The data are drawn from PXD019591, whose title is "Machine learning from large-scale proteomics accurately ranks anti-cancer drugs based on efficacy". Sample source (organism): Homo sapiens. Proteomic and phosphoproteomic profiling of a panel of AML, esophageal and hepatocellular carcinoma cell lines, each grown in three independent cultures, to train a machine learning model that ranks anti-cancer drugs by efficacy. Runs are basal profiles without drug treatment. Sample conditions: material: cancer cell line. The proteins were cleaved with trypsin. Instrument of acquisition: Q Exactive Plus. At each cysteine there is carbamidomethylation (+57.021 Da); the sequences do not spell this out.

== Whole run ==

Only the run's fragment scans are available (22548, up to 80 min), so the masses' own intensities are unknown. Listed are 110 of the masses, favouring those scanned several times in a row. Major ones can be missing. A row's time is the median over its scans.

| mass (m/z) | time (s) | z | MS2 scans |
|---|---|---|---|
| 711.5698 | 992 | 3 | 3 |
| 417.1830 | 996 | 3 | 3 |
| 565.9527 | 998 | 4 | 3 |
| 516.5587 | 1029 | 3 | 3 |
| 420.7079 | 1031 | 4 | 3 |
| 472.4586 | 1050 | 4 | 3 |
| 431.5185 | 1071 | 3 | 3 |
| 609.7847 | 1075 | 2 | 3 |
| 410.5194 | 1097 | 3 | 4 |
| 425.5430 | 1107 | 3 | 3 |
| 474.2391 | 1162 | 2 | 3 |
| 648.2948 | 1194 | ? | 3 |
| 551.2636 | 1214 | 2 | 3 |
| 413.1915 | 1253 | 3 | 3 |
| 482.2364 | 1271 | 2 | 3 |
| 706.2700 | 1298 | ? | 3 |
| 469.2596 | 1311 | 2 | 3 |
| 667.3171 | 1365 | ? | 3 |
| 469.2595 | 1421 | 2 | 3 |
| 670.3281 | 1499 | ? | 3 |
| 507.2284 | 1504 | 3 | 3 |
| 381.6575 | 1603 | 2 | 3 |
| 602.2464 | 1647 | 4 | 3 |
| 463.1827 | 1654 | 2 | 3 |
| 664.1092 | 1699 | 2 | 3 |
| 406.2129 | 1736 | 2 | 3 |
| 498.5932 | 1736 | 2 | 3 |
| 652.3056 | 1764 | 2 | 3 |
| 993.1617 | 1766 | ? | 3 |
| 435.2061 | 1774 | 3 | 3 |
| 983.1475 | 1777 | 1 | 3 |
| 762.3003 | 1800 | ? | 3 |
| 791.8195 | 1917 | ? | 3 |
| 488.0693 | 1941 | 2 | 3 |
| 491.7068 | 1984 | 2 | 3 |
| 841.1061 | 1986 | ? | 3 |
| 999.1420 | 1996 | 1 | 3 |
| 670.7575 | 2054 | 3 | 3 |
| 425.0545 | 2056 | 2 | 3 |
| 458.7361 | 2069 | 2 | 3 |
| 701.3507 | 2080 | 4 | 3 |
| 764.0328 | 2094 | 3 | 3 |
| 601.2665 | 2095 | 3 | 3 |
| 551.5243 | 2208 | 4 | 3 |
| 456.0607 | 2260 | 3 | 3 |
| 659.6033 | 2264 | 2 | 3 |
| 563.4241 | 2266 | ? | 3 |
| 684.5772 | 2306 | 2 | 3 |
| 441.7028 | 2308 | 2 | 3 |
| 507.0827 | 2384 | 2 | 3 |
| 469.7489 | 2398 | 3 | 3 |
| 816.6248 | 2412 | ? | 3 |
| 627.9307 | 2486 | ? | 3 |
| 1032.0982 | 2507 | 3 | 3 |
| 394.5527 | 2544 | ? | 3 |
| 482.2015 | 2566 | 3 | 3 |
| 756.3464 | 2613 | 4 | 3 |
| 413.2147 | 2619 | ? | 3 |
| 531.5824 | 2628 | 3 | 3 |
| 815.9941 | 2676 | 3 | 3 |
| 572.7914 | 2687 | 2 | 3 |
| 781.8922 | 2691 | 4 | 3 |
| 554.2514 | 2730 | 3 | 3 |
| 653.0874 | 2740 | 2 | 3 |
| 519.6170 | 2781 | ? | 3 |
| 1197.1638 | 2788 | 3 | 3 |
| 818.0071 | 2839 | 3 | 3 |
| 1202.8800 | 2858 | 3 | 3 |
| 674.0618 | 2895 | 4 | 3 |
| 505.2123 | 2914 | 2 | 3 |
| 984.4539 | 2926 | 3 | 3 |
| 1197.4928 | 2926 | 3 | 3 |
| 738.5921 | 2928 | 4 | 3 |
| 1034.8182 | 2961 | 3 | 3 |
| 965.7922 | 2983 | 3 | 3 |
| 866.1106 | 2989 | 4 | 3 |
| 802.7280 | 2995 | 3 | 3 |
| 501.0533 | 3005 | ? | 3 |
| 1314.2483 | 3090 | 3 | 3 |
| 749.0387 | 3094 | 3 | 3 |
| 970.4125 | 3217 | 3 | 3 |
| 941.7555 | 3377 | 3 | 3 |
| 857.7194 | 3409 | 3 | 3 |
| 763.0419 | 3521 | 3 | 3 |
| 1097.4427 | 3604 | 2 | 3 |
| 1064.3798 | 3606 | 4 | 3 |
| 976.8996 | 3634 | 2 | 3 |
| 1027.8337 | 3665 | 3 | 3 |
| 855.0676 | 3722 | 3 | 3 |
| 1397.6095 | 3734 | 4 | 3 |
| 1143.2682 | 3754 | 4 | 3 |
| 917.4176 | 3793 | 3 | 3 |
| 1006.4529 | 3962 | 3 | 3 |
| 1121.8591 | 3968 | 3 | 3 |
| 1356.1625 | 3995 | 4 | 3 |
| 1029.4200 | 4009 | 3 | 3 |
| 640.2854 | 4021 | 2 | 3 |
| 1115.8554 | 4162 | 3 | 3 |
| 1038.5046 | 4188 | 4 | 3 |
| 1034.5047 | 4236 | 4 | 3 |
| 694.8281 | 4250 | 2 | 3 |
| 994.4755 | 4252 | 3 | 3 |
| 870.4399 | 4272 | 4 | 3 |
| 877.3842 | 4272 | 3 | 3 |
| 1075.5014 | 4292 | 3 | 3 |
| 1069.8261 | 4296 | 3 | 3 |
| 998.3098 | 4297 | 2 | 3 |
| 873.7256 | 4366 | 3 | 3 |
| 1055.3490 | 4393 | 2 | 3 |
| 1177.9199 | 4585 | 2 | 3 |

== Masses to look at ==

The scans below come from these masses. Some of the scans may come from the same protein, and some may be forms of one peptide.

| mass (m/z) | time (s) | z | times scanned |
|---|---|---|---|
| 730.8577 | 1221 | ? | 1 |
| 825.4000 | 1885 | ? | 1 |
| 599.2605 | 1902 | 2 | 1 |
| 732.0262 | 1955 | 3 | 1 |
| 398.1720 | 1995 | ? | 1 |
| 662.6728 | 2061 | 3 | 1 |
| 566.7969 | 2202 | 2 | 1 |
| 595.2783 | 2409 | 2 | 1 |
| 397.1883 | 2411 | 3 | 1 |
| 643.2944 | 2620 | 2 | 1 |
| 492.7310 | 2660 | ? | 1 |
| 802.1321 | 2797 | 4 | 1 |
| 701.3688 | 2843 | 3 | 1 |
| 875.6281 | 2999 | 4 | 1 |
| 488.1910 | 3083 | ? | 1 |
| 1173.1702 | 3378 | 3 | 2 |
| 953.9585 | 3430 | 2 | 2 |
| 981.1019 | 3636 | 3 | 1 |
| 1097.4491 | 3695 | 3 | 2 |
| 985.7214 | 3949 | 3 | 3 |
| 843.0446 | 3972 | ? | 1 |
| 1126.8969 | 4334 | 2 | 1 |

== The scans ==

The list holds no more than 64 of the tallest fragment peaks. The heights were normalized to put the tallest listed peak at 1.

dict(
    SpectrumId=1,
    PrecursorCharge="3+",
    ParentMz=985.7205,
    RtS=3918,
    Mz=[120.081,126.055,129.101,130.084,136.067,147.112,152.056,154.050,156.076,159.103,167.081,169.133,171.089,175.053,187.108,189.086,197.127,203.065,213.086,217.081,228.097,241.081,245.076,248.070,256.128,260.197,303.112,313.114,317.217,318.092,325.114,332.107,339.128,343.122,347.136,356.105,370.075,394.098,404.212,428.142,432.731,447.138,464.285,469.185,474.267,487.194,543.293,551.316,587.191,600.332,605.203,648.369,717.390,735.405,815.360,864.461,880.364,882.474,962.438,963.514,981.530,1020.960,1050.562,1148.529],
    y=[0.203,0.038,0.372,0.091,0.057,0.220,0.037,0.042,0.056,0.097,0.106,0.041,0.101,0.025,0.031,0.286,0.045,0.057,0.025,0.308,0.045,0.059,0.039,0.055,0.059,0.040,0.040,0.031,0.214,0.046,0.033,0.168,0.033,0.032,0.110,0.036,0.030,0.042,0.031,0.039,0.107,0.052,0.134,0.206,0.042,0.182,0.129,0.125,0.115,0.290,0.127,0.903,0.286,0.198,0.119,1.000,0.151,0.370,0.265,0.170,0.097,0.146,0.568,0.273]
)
Peak labels: 120.081 Imm-F | 129.101 y1-H2O | 130.084 y1-NH3 | 147.112 y1 | 187.108 int(SV) | 189.086 a2 | 203.065 int(DS) | 217.081 b2 | 245.076 int(ED) | 260.197 y2 | 317.217 y3 | 318.092 int(DDS) | 332.107 b3 | 432.731 y8-H3PO4^2 | 447.138 b4 | 464.285 y4 | 551.316 y5 | 587.191 b6-H2O | 605.203 b6 | 648.369 y6 | 717.390 y7-H3PO4 | 815.360 y7 | 864.461 y8-H3PO4 | 880.364 b8 | 962.438 y8 | 1050.562 y10-H3PO4 | 1148.529 y10
Proposed peptides:
- SEDDSAKFDS(+79.97)NEEDSASVFS(+79.97)PSFGLK (prob. 75%)
- SEDDSAKFDSNEEDS(+79.97)ASVFS(+79.97)PSFGLK (prob. 15%)
Source protein: DNA topoisomerase 2-beta (TOP2B, Q02880)

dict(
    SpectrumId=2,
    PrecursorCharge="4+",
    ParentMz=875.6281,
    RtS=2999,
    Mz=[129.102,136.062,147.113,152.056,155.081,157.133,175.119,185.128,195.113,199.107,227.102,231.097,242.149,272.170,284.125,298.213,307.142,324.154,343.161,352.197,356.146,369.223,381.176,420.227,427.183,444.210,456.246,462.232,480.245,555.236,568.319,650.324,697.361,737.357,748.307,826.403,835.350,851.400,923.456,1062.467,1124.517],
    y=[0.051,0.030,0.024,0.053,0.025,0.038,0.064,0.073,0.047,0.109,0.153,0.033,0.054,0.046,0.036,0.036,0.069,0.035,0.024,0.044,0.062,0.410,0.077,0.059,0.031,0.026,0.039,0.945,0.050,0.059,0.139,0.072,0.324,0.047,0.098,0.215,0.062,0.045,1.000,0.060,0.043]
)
Peak labels: 155.081 int(PG) | 175.119 y1 | 195.113 int(PP) | 199.107 int(EP-CO) | 227.102 int(EP) | 231.097 int(TE) | 272.170 y2 | 284.125 int(PEG) | 324.154 int(PPE) | 352.197 y3-NH3 | 356.146 int(PEE) | 369.223 y3 | 381.176 int(GPPE) | 427.183 int(PEEA) | 462.232 y8^2 | 480.245 int(PPEGV) | 555.236 int(PEEAQ) | 568.319 y5 | 697.361 y6 | 826.403 y7 | 923.456 y8
Proposed peptides:
- GTEPS(+79.97)PGGT(+79.97)PQPSRPVS(+79.97)PAGPPEGVPEEAQPPR (prob. 25%)
- GTEPS(+79.97)PGGTPQPS(+79.97)RPVS(+79.97)PAGPPEGVPEEAQPPR (prob. 10%)
- GT(+79.97)EPS(+79.97)PGGTPQPSRPVS(+79.97)PAGPPEGVPEEAQPPR (prob. 10%)
Source protein: B-cell CLL/lymphoma 7 protein family member C (BCL7C, Q8WUZ0), if the peptide is right

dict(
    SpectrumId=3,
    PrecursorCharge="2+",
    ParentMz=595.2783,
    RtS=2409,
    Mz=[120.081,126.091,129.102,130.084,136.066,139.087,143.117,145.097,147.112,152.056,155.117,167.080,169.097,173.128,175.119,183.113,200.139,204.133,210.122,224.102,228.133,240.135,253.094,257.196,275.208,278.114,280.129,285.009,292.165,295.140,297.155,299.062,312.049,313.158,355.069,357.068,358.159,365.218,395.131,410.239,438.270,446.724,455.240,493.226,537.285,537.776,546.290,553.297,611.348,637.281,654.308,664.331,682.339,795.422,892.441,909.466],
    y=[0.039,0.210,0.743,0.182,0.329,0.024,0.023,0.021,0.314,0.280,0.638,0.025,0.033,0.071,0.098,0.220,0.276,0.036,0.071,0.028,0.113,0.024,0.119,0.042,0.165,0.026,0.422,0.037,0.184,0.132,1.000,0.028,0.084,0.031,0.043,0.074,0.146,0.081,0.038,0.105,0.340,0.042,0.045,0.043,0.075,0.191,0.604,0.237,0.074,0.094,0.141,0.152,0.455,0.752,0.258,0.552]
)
Peak labels: 129.102 y1-H2O | 130.084 y1-NH3 | 147.112 y1 | 183.113 b2-H3PO4 | 200.139 int(LN-CO) | 228.133 int(LN) | 253.094 a2 | 257.196 y2-H2O | 275.208 y2 | 292.165 int(YK) | 297.155 b3-H3PO4 | 358.159 int(LED) | 395.131 b3 | 410.239 b4-H3PO4 | 438.270 y3 | 446.724 y7-NH3^2 | 455.240 y7^2 | 546.290 prec-H3PO4^2 | 553.297 y4 | 654.308 b6-H3PO4 | 664.331 y5-H2O | 682.339 y5 | 795.422 y6 | 892.441 y7-NH3 | 909.466 y7
Proposed peptides:
- S(+79.97)LNLEDYKK (prob. 99%)
Source protein: RNA polymerase-associated protein RTF1 homolog (RTF1, Q92541)

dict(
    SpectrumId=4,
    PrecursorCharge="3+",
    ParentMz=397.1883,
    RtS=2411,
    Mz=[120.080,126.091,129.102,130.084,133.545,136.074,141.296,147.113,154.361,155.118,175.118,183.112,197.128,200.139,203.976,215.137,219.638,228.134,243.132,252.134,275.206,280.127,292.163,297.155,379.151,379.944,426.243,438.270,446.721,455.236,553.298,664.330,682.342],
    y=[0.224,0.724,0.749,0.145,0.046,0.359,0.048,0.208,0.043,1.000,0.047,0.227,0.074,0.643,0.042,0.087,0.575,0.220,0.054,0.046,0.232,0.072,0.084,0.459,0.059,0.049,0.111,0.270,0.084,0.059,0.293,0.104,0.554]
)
The same neutral mass as scan 3, in a different charge state and at about the same time. The peaks in common include scan 3's y1, y2, y3, y4, y5 and y7^2.
Peak labels: 129.102 y1-H2O | 130.084 y1-NH3 | 136.074 Imm-Y | 147.113 y1 | 183.112 b2-H3PO4 | 200.139 int(LN-CO) | 215.137 int(LE-CO) | 219.638 y3^2 | 228.134 int(LN) | 243.132 int(LE) | 275.206 y2 | 292.163 int(YK) | 297.155 b3-H3PO4 | 438.270 y3 | 446.721 y7-NH3^2 | 455.236 y7^2 | 553.298 y4 | 664.330 y5-H2O | 682.342 y5
Proposed peptides:
- S(+79.97)LNLEDYKK (prob. 99%)
Source protein: RNA polymerase-associated protein RTF1 homolog (RTF1, Q92541)

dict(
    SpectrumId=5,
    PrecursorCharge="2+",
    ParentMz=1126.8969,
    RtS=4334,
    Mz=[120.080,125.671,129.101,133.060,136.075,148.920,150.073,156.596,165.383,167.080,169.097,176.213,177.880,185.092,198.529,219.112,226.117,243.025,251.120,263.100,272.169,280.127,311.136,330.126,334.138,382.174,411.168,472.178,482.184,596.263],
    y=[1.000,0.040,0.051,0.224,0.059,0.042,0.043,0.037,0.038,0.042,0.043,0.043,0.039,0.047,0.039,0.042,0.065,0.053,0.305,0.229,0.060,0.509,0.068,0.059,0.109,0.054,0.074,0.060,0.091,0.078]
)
Peak labels: 120.080 Imm-F | 133.060 y1 | 136.075 Imm-Y | 219.112 int(FA) | 263.100 y2-NH3 | 280.127 y2 | 311.136 b2 | 330.126 int(DDV) | 334.138 int(DFA) | 382.174 b3 | 411.168 y3
Proposed peptides:
- YFAES(+79.97)DEEEDDVDFAMFN (prob. 90%)
Source protein: DNA topoisomerase 2-beta (TOP2B, Q02880)

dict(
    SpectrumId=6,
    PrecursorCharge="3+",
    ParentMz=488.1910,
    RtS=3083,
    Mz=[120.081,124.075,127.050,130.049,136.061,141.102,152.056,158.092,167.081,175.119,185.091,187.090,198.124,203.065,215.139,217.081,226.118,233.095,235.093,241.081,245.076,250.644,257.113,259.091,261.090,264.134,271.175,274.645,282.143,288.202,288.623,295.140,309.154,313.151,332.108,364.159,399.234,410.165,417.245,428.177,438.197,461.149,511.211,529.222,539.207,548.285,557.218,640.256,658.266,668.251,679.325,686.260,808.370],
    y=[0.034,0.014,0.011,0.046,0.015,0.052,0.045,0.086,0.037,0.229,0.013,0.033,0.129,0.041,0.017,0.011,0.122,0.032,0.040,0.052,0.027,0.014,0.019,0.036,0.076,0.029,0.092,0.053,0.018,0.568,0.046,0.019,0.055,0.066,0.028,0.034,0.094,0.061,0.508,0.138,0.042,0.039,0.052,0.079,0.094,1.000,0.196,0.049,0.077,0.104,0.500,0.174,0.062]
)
Peak labels: 127.050 b2-H3PO4 | 158.092 y1-NH3 | 175.119 y1 | 203.065 int(SD) | 217.081 int(DE-CO) | 226.118 b3-H3PO4 | 233.095 int(EM-CO) | 241.081 int(EE-H2O) | 245.076 int(DE) | 259.091 int(EE) | 261.090 int(EM) | 271.175 y2-NH3 | 274.645 y4^2 | 288.202 y2 | 313.151 b4-H3PO4 | 332.108 int(SDE) | 399.234 y3-H2O | 417.245 y3 | 428.177 b5-H3PO4 | 461.149 int(SDEE) | 548.285 y4 | 557.218 b6-H3PO4 | 679.325 y5 | 686.260 b7-H3PO4 | 808.370 y6
Proposed peptides:
- GS(+79.97)VSDEEMMELR (prob. 75%)
- GSVS(+79.97)DEEMMELR (prob. 20%)
Source protein: Plastin-2 (LCP1, P13796)

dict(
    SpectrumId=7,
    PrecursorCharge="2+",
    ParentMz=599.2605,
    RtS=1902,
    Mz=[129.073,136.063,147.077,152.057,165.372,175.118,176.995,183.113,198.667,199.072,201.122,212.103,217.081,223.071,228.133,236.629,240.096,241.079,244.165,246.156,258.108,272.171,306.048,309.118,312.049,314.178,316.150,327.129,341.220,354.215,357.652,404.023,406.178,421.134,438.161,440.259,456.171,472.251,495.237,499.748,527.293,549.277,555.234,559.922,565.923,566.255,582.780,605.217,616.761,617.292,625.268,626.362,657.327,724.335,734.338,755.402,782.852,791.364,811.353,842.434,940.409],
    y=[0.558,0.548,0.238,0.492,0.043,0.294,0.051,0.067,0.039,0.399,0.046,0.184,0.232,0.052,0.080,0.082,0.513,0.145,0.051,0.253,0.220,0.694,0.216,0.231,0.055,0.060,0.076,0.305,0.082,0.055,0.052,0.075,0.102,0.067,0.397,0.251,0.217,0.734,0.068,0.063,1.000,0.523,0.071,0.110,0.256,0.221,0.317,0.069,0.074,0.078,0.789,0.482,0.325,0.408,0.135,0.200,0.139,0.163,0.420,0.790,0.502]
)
Peak labels: 175.118 y1 | 199.072 int(SE-H2O) | 217.081 int(SE) | 240.096 b2-H2O | 241.079 b2-NH3 | 258.108 b2 | 272.171 y2 | 316.150 int(SEV) | 327.129 b3-H2O | 440.259 y4-H3PO4 | 456.171 b4-H2O | 527.293 y5-H3PO4 | 555.234 b5-H2O | 625.268 y5 | 626.362 y6-H3PO4 | 724.335 y6 | 755.402 y7-H3PO4 | 842.434 y8-H3PO4 | 940.409 y8
Proposed peptides:
- EQSEVSVS(+79.97)PR (prob. 98%)
Source protein: Arginine/serine-rich coiled-coil protein 2 (RSRC2, Q7L4I2)

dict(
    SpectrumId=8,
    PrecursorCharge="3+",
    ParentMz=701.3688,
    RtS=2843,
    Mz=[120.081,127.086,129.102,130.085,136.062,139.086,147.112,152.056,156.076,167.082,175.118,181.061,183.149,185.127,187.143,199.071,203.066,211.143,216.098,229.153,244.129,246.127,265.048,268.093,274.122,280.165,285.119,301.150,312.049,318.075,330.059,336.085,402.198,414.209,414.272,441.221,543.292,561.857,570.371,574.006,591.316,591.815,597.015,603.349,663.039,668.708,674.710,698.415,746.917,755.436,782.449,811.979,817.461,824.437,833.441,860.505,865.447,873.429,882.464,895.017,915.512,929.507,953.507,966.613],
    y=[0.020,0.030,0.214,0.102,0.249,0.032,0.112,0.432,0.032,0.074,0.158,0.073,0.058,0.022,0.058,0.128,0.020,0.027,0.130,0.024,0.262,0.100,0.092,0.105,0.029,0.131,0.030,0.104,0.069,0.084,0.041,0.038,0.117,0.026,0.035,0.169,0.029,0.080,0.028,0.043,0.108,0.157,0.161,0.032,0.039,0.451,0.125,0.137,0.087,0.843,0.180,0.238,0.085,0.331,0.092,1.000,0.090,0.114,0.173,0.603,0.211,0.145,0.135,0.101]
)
Peak labels: 175.118 y1 | 183.149 int(PI-CO) | 199.071 b2-NH3 | 211.143 int(PI) | 216.098 b2 | 246.127 int(CI-CO) | 274.122 int(CI) | 285.119 b3-H3PO4 | 561.857 y10^2 | 570.371 y5 | 574.006 y15^3 | 668.708 prec-H3PO4^3 | 698.415 y12^2 | 746.917 y13-NH3^2 | 755.436 y13^2 | 811.979 y14^2 | 860.505 y15^2 | 895.017 y16-H3PO4^2 | 915.512 b17-H3PO4^2 | 966.613 y9
Proposed peptides:
- SQS(+79.97)PINCIRPSVLGPLKR (prob. 99%)
Source protein: PPP2R1A-PPP2R2A-interacting phosphatase regulator 1 (PABIR1, Q96E09)

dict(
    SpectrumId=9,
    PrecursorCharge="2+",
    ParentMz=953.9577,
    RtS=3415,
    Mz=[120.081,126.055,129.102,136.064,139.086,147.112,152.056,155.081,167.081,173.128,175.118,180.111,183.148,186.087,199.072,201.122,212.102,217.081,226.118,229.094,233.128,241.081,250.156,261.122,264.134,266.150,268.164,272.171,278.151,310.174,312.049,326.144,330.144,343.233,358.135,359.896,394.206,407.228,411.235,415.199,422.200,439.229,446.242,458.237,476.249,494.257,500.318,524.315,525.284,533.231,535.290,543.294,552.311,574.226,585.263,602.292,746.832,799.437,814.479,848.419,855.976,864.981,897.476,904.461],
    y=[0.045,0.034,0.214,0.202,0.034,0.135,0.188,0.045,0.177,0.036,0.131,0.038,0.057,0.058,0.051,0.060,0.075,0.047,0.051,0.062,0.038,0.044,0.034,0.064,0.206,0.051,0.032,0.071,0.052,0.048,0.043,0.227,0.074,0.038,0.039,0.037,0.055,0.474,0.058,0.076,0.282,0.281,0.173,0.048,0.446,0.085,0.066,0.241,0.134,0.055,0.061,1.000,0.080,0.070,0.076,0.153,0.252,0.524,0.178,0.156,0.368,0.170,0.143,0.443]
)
Peak labels: 129.102 y1-H2O | 147.112 y1 | 183.148 a2 | 212.102 int(PGG) | 229.094 int(GGN) | 250.156 b3-H2O | 268.164 b3 | 310.174 y2 | 326.144 int(PGGN) | 407.228 y3 | 411.235 a5 | 422.200 b5-NH3 | 439.229 b5 | 476.249 y4-H3PO4 | 524.315 a6 | 535.290 b6-NH3 | 552.311 b6 | 574.226 y4 | 602.292 int(PGGNIY) | 814.479 y7-H3PO4 | 848.419 y15-H3PO4^2 | 897.476 b9-H3PO4
Proposed peptides:
- IPGGNIYIS(+79.97)PLKS(+79.97)PYK (prob. 85%)
- IPGGNIY(+79.97)ISPLKS(+79.97)PYK (prob. 15%)
Source protein: Retinoblastoma-associated protein (RB1, P06400)

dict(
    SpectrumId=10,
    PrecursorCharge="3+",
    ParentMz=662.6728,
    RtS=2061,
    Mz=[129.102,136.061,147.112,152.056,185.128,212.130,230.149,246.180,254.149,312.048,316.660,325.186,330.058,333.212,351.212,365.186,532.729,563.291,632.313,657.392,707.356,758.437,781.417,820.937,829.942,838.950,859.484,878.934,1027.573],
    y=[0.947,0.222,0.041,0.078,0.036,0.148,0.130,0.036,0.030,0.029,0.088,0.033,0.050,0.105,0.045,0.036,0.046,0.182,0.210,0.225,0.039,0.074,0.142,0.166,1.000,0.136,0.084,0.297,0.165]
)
Peak labels: 129.102 y1-H2O | 147.112 y1 | 230.149 b2 | 246.180 y2 | 325.186 int(PNI) | 333.212 y3 | 351.212 int(PPR) | 563.291 int(PPRPD) | 657.392 y6 | 758.437 y7 | 781.417 y15-H3PO4^2 | 829.942 y16-H3PO4^2 | 859.484 y8 | 878.934 y16^2 | 1027.573 y10
Proposed peptides:
- TKPPRPDS(+79.97)PATTPNISVK (prob. 99%)
Source protein: ETS-related transcription factor Elf-1 (ELF1, P32519)

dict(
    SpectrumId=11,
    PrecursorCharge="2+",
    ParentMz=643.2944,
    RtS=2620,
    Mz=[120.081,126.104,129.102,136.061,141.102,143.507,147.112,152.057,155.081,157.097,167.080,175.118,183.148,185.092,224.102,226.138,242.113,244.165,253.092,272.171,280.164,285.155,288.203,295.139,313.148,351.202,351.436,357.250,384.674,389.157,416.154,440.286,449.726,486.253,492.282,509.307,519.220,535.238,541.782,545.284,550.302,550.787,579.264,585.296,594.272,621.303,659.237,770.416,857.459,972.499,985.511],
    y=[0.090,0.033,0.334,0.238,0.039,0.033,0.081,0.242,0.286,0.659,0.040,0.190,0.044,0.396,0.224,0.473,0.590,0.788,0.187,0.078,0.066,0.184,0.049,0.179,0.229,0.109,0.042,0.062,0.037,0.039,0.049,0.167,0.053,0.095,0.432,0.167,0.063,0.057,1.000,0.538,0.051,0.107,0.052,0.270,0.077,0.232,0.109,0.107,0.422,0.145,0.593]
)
Peak labels: 120.081 Imm-F | 129.102 y1-H2O | 147.112 y1 | 157.097 a2 | 167.080 b2-H2O | 185.092 b2 | 224.102 b3-H2O | 242.113 b3 | 244.165 y2 | 285.155 a4 | 295.139 b4-H2O | 313.148 b4 | 357.250 y3 | 440.286 y4-H3PO4 | 550.787 y11-H3PO4^2
Proposed peptides:
- SPGASNFST(+79.97)LPK (prob. 45%)
- SPGAS(+79.97)NFSTLPK (prob. 40%)
- SPGASNFS(+79.97)TLPK (prob. 15%)
Source protein: Ubiquitin carboxyl-terminal hydrolase 15 (USP15, Q9Y4E8)

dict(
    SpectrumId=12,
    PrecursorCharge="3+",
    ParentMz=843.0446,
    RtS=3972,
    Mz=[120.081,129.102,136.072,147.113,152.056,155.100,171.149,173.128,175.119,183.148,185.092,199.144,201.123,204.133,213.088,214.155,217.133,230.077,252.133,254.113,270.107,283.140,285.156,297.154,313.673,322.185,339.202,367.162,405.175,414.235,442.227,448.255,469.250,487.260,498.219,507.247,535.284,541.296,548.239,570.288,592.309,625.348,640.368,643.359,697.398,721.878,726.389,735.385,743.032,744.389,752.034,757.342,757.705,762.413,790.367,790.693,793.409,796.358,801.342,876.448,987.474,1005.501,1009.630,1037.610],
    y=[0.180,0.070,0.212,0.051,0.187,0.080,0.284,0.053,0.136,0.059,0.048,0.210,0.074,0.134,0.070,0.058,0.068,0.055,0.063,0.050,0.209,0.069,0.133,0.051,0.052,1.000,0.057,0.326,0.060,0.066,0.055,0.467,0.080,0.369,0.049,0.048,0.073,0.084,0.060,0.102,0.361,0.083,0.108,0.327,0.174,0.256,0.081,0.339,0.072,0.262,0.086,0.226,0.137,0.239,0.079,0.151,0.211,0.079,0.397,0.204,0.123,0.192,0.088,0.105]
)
Peak labels: 120.081 Imm-F | 129.102 y1-H2O | 147.113 y1 | 173.128 a2 | 201.123 b2 | 204.133 y2 | 230.077 int(GDG) | 285.156 int(NGL) | 448.255 y4 | 498.219 int(PDLGD) | 535.284 y5 | 592.309 y6 | 757.342 b8-H3PO4 | 762.413 y8 | 876.448 y9 | 987.474 y10-H2O | 1005.501 y10
Proposed peptides:
- SLDS(+79.97)PTSSPDLGDGLENGLGSPFGK (prob. 50%)
- SLDSPTSS(+79.97)PDLGDGLENGLGSPFGK (prob. 25%)
- SLDSPTS(+79.97)SPDLGDGLENGLGSPFGK (prob. 10%)
Source protein: a variant or close relative of GEM-interacting protein (GMIP, Q9P107)

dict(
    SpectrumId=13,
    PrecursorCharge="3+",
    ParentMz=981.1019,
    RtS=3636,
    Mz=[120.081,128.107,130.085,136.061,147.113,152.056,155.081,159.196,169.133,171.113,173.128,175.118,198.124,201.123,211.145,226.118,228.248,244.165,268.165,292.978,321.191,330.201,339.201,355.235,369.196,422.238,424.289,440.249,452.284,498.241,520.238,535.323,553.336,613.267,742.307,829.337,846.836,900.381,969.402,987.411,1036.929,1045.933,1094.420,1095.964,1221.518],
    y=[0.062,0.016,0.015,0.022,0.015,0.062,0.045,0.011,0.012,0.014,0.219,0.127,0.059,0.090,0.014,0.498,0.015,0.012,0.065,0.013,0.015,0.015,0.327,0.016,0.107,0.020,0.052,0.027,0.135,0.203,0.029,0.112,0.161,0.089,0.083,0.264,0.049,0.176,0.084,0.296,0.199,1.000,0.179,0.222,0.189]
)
Peak labels: 120.081 Imm-F | 155.081 int(PG) | 171.113 int(GL) | 173.128 a2 | 175.118 y1 | 198.124 int(PQ-CO) | 201.123 b2 | 226.118 int(PQ) | 268.165 int(PGL) | 339.201 int(PQL) | 355.235 int(QLL) | 369.196 y3 | 452.284 int(PQLL) | 498.241 y4 | 553.336 int(PQLLT) | 613.267 y5 | 742.307 y6 | 829.337 y7 | 846.836 y16-H3PO4^2 | 900.381 y8 | 969.402 y9-H2O | 987.411 y9 | 1045.933 y20-H3PO4^2 | 1221.518 y11
Proposed peptides:
- TVPQLLTPGLMGES(+79.97)SESFSASEDEGHR (prob. 50%)
- TVPQLLTPGLMGESS(+79.97)ESFSASEDEGHR (prob. 30%)
Source protein: Phosphatase and actin regulator 2 (PHACTR2, O75167)

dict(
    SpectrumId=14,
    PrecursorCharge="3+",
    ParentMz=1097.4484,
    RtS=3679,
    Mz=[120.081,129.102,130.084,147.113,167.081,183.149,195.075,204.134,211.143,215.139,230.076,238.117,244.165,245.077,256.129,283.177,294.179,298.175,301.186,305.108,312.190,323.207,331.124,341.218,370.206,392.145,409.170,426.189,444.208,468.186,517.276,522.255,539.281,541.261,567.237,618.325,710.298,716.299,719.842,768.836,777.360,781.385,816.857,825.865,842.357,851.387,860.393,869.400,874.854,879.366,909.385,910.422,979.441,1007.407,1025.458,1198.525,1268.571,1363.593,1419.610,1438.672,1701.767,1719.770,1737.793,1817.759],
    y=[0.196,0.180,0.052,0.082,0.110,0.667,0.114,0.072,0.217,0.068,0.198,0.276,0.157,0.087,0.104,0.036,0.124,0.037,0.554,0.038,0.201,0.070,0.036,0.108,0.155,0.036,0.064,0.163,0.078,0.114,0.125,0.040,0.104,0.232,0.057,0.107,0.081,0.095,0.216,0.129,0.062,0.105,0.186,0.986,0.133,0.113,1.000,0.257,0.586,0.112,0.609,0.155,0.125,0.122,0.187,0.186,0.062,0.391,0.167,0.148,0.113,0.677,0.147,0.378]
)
Peak labels: 120.081 Imm-F | 129.102 y1-H2O | 130.084 y1-NH3 | 147.113 y1 | 204.134 y2 | 238.117 b3-H2O | 256.129 b3 | 283.177 y3-H2O | 298.175 int(SPI) | 301.186 y3 | 370.206 y4-H3PO4 | 392.145 int(DEF) | 468.186 y4 | 517.276 y5-H3PO4 | 618.325 y6-H3PO4 | 716.299 y6 | 719.842 y13-H3PO4^2 | 768.836 y13^2 | 777.360 y14-H3PO4^2 | 781.385 y7-H3PO4 | 869.400 y16-H3PO4^2 | 879.366 y7 | 909.385 y16-H2O^2 | 910.422 y8-H3PO4 | 1025.458 y9-H3PO4 | 1268.571 y11-H3PO4 | 1438.672 y13-H3PO4 | 1737.793 y16-H3PO4 | 1817.759 y16-H2O
Proposed peptides:
- ASPIT(+79.97)NDGEDEFVPSDGLDKDEYTFS(+79.97)PGK (prob. 40%)
- ASPITNDGEDEFVPS(+79.97)DGLDKDEYTFS(+79.97)PGK (prob. 40%)
- AS(+79.97)PITNDGEDEFVPSDGLDKDEYTFS(+79.97)PGK (prob. 15%)
Source protein: DNA topoisomerase 2-beta (TOP2B, Q02880)

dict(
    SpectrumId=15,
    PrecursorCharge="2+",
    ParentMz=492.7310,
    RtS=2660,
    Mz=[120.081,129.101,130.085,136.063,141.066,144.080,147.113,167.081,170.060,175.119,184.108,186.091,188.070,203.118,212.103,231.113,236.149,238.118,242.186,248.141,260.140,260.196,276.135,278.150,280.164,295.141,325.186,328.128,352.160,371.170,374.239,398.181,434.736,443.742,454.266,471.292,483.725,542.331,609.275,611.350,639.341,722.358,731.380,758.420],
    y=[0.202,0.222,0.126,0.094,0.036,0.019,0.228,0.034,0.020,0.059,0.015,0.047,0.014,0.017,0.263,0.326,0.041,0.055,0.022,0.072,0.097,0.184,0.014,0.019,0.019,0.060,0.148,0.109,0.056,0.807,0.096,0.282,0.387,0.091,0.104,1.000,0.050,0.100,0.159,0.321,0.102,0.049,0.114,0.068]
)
Peak labels: 120.081 Imm-F | 129.101 y1-H2O | 130.085 y1-NH3 | 147.113 y1 | 184.108 int(PN-CO) | 212.103 int(PN) | 236.149 y4^2 | 242.186 y2-H2O | 248.141 a2 | 260.196 y2 | 276.135 b2 | 325.186 int(PNL) | 374.239 y3 | 443.742 prec-H3PO4^2 | 454.266 y4-NH3 | 471.292 y4 | 483.725 prec-H2O^2 | 542.331 y5 | 611.350 y6-H3PO4 | 758.420 y7-H3PO4
Proposed peptides:
- QFS(+79.97)APNLK (prob. 99%)
Source protein: Isoform 3 of Kinesin-like protein KIF1B (KIF1B, O60333-3)

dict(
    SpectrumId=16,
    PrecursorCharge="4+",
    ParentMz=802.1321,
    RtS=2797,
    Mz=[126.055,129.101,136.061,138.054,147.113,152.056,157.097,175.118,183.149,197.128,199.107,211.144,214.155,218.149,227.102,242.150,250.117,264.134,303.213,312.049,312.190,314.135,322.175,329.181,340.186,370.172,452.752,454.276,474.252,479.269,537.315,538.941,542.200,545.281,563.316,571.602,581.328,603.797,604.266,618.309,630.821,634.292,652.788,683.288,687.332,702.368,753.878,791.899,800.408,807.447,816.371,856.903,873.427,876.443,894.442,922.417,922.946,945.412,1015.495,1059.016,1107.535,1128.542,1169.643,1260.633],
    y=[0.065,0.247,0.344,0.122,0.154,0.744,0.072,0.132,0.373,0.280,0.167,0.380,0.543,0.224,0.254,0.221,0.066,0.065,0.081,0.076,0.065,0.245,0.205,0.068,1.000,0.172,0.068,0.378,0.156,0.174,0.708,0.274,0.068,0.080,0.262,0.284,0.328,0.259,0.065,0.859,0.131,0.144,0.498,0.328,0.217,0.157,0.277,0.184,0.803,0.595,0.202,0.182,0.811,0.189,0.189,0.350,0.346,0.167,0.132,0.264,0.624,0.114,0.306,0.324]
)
Peak labels: 129.101 y1-H2O | 147.113 y1 | 214.155 a2 | 218.149 y2 | 242.150 b2 | 314.135 int(PES) | 322.175 b3-NH3 | 329.181 y3-H2O | 340.186 int(PLE) | 370.172 int(PSGQ) | 563.316 b5-H2O | 581.328 b5 | 618.309 y6 | 634.292 y12-H3PO4^2 | 683.288 y12^2 | 687.332 y7-H3PO4 | 816.371 y8-H3PO4 | 873.427 y17-H3PO4^2 | 876.443 b8-H2O | 922.417 y17^2 | 945.412 y9-H3PO4 | 1015.495 y20-H3PO4^2 | 1059.016 y21-H3PO4^2 | 1107.535 y22-H3PO4^2
Proposed peptides:
- QLPLEPESPSGQVGPRPAPPQEES(+79.97)PSSEAK (prob. 90%)
Source protein: MAP7 domain-containing protein 1 (MAP7D1, Q3KQU3)

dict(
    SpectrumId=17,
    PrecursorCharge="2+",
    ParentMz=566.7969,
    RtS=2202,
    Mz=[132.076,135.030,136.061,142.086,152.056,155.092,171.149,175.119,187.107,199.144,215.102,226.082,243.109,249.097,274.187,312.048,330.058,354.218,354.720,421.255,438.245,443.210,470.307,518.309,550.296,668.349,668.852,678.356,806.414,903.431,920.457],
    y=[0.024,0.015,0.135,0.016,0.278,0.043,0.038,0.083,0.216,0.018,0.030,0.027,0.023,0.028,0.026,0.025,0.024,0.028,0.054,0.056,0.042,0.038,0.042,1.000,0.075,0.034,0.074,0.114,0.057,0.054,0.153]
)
Peak labels: none made
Proposed peptides: no confident match

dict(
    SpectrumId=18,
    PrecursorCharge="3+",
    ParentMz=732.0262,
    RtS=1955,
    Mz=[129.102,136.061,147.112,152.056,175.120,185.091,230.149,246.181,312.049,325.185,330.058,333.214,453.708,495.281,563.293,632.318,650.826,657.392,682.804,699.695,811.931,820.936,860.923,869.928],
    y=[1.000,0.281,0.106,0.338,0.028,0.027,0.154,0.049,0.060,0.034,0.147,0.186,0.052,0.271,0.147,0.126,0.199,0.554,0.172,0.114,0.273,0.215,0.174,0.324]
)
Compared with scan 10, the neutral mass is about 208.06 Da heavier. The peaks in common include scan 10's y1, y2, y3 and y6.
Peak labels: 129.102 y1-H2O | 147.112 y1 | 230.149 b2 | 246.181 y2 | 325.185 int(PNI) | 333.214 y3 | 495.281 b9-H3PO4^2 | 563.293 int(PPRPD) | 657.392 y6 | 869.928 y16-H3PO4^2
Proposed peptides:
- KTKPPRPDS(+79.97)PATT(+79.97)PNISVK (prob. 65%)
- KTKPPRPDS(+79.97)PAT(+79.97)TPNISVK (prob. 20%)
Source protein: ETS-related transcription factor Elf-1 (ELF1, P32519)

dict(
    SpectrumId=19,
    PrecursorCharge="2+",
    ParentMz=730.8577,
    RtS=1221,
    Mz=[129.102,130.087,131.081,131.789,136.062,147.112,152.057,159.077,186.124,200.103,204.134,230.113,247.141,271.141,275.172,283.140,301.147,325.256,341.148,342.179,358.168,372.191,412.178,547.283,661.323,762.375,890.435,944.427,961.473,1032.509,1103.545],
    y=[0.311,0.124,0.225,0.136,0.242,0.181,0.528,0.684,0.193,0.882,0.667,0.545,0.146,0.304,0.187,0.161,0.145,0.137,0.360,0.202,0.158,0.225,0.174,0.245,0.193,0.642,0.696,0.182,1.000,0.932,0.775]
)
Peak labels: 129.102 y1-H2O | 130.087 y1-NH3 | 131.081 a2 | 147.112 y1 | 159.077 b2 | 186.124 y2-H2O | 200.103 int(AQ) | 204.134 y2 | 230.113 b3 | 271.141 int(AAQ) | 275.172 y3 | 341.148 b4-NH3 | 342.179 int(AAQA) | 358.168 b4 | 372.191 int(AAQT) | 412.178 b5-NH3 | 547.283 y6 | 661.323 y7 | 762.375 y8 | 890.435 y9 | 961.473 y10 | 1032.509 y11 | 1103.545 y12
Proposed peptides:
- SAAQAAAQTNSNAAGK (prob. 99%)
Source protein: SERPINE1 mRNA-binding protein 1 (SERBP1, Q8NC51)

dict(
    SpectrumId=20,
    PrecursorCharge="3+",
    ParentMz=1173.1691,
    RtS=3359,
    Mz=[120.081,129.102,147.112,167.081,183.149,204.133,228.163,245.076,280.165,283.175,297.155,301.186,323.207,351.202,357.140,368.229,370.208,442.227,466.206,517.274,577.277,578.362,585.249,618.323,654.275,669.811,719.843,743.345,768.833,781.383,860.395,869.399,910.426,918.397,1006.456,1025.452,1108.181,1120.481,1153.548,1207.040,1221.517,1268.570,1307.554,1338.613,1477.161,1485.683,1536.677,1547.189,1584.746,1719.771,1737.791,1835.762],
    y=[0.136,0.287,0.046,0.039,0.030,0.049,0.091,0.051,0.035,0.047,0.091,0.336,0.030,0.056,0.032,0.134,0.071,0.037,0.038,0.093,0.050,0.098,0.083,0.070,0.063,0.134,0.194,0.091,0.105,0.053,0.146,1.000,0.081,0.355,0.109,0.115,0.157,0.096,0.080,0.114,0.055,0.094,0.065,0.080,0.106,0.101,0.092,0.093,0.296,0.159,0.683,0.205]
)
Peak labels: 120.081 Imm-F | 129.102 y1-H2O | 147.112 y1 | 204.133 y2 | 245.076 int(ED) | 283.175 y3-H2O | 301.186 y3 | 357.140 int(PSDG) | 368.229 b4-H3PO4 | 370.208 y4-H3PO4 | 466.206 b4 | 517.274 y5-H3PO4 | 577.277 y10-H3PO4^2 | 578.362 b6-H3PO4 | 585.249 int(PSDGLD) | 618.323 y6-H3PO4 | 654.275 b12^2 | 669.811 b13-H3PO4^2 | 719.843 y13-H3PO4^2 | 743.345 b14-H3PO4^2 | 768.833 y13^2 | 781.383 y7-H3PO4 | 869.399 y16-H3PO4^2 | 910.426 y8-H3PO4 | 918.397 y16^2 | 1006.456 b9 | 1025.452 y9-H3PO4 | 1153.548 y10-H3PO4 | 1268.570 y11-H3PO4 | 1307.554 b12 | 1338.613 b13-H3PO4 | 1485.683 b14-H3PO4 | 1536.677 y13 | 1584.746 b15-H3PO4 | 1737.791 y16-H3PO4 | 1835.762 y16
Proposed peptides:
- VKAS(+79.97)PITNDGEDEFVPSDGLDKDEYTFS(+79.97)PGK (prob. 98%)
Source protein: DNA topoisomerase 2-beta (TOP2B, Q02880)

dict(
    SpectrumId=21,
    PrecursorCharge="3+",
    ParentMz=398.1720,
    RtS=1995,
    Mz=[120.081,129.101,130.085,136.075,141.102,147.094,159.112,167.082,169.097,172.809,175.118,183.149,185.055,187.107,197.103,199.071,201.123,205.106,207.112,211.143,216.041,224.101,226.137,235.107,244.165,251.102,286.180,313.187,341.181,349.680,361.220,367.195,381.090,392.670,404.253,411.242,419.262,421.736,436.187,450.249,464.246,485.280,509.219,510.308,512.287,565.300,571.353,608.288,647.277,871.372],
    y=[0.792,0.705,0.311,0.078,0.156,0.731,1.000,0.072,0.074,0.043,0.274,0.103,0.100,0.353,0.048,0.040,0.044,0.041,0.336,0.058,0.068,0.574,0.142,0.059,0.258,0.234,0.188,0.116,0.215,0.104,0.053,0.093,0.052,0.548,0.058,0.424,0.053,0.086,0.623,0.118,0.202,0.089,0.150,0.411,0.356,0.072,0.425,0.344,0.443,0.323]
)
Peak labels: 120.081 Imm-F | 129.101 y1-H2O | 130.085 y1-NH3 | 136.075 Imm-Y | 159.112 y3^2 | 216.041 Imm-Y(ph) | 392.670 y6^2 | 404.253 y4 | 436.187 y7^2 | 647.277 y5 | 871.372 y7
Proposed peptides:
- SSFSHY(+79.97)SGLK (prob. 98%)
Source protein: SERPINE1 mRNA-binding protein 1 (SERBP1, Q8NC51)

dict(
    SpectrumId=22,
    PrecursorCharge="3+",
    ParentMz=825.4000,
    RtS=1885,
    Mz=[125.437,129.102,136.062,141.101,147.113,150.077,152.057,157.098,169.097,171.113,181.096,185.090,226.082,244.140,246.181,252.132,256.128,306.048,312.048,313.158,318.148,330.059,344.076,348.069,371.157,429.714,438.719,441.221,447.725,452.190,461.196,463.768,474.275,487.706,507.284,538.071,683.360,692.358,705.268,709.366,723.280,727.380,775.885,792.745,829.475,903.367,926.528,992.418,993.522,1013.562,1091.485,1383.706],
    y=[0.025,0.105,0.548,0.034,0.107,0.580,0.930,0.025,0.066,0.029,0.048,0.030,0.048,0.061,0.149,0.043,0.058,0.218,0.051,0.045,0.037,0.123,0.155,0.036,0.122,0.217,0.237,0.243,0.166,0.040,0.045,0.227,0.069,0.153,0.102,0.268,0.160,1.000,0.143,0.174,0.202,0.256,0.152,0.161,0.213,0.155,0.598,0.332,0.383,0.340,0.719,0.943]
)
Peak labels: 129.102 y1-H2O | 141.101 int(PA-CO) | 147.113 y1 | 157.098 int(PS-CO) | 169.097 int(PA) | 171.113 int(AV) | 185.090 int(PS) | 244.140 b2 | 246.181 y2 | 256.128 int(PAS) | 313.158 b3-H3PO4 | 371.157 int(PASD) | 441.221 b4-H3PO4 | 447.725 b9-H3PO4^2 | 452.190 b8-H2O^2 | 461.196 b8^2 | 463.768 y8^2 | 487.706 b9-H2O^2 | 507.284 y9^2 | 692.358 y13^2 | 705.268 b6-H2O | 723.280 b6 | 792.745 prec-H3PO4^3 | 829.475 y7 | 903.367 b8-H2O | 926.528 y8 | 992.418 b9 | 1013.562 y9 | 1091.485 b10 | 1383.706 y13
Proposed peptides:
- RSS(+79.97)QPSPTAVPASDSPPTKQEVK (prob. 90%)
- RS(+79.97)SQPSPTAVPASDSPPTKQEVK (prob. 5%)
Source protein: MAP7 domain-containing protein 1 (MAP7D1, Q3KQU3)

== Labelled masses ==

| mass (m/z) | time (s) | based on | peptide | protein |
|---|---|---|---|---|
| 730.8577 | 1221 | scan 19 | SAAQAAAQTNSNAAGK | SERBP1 |
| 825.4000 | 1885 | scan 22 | RSS(+79.97)QPSPTAVPASDSPPTKQEVK (site uncertain) | MAP7D1 |
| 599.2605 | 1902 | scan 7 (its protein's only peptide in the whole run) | EQSEVSVS(+79.97)PR | RSRC2 (rests on one peptide) |
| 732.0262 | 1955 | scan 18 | KTKPPRPDS(+79.97)PATT(+79.97)PNISVK (site uncertain) | ELF1 |
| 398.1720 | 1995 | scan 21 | SSFSHY(+79.97)SGLK | SERBP1 |
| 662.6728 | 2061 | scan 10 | TKPPRPDS(+79.97)PATTPNISVK | ELF1 |
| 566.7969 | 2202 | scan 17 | unassigned | - |
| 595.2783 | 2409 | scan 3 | S(+79.97)LNLEDYKK | RTF1 |
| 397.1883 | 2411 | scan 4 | S(+79.97)LNLEDYKK | RTF1 |
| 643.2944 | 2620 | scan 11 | SPGASNFST(+79.97)LPK (site uncertain) | USP15 |
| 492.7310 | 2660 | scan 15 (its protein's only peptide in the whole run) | QFS(+79.97)APNLK | KIF1B (rests on one peptide) |
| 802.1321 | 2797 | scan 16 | QLPLEPESPSGQVGPRPAPPQEES(+79.97)PSSEAK | MAP7D1 |
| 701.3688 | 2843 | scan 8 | SQS(+79.97)PINCIRPSVLGPLKR | PABIR1 |
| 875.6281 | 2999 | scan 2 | GTEPS(+79.97)PGGT(+79.97)PQPSRPVS(+79.97)PAGPPEGVPEEAQPPR (only a guess) | BCL7C, if the peptide is right |
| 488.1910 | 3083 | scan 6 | GS(+79.97)VSDEEMMELR (site uncertain) | LCP1 |
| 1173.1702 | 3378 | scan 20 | VKAS(+79.97)PITNDGEDEFVPSDGLDKDEYTFS(+79.97)PGK | TOP2B |
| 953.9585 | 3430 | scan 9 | IPGGNIYIS(+79.97)PLKS(+79.97)PYK (site uncertain) | RB1 |
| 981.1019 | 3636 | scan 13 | TVPQLLTPGLMGES(+79.97)SESFSASEDEGHR (site uncertain) | PHACTR2 |
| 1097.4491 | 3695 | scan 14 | ASPIT(+79.97)NDGEDEFVPSDGLDKDEYTFS(+79.97)PGK (site uncertain) | TOP2B |
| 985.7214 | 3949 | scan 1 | SEDDSAKFDS(+79.97)NEEDSASVFS(+79.97)PSFGLK (site uncertain) | TOP2B |
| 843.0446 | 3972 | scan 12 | SLDS(+79.97)PTSSPDLGDGLENGLGSPFGK (site uncertain) | a variant or close relative of GMIP |
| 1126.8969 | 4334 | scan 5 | YFAES(+79.97)DEEEDDVDFAMFN | TOP2B |

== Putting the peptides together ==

- Scans 1, 5, 14 and 20: 4 peptides of DNA topoisomerase 2-beta (TOP2B, Q02880). These scans cover residues 1397-1427, 1457-1482 and 1609-1626 of its 1626 residues.
- Scans 10 and 18: 2 peptides of ETS-related transcription factor Elf-1 (ELF1, P32519). These scans cover residues 179-197 of its 619 residues.
- Scans 16 and 22: 2 peptides of MAP7 domain-containing protein 1 (MAP7D1, Q3KQU3). These scans cover residues 63-92 and 111-133 of its 841 residues.
- Scans 19 and 21: 2 peptides of SERPINE1 mRNA-binding protein 1 (SERBP1, Q8NC51). These scans cover residues 53-68 and 202-211 of its 408 residues.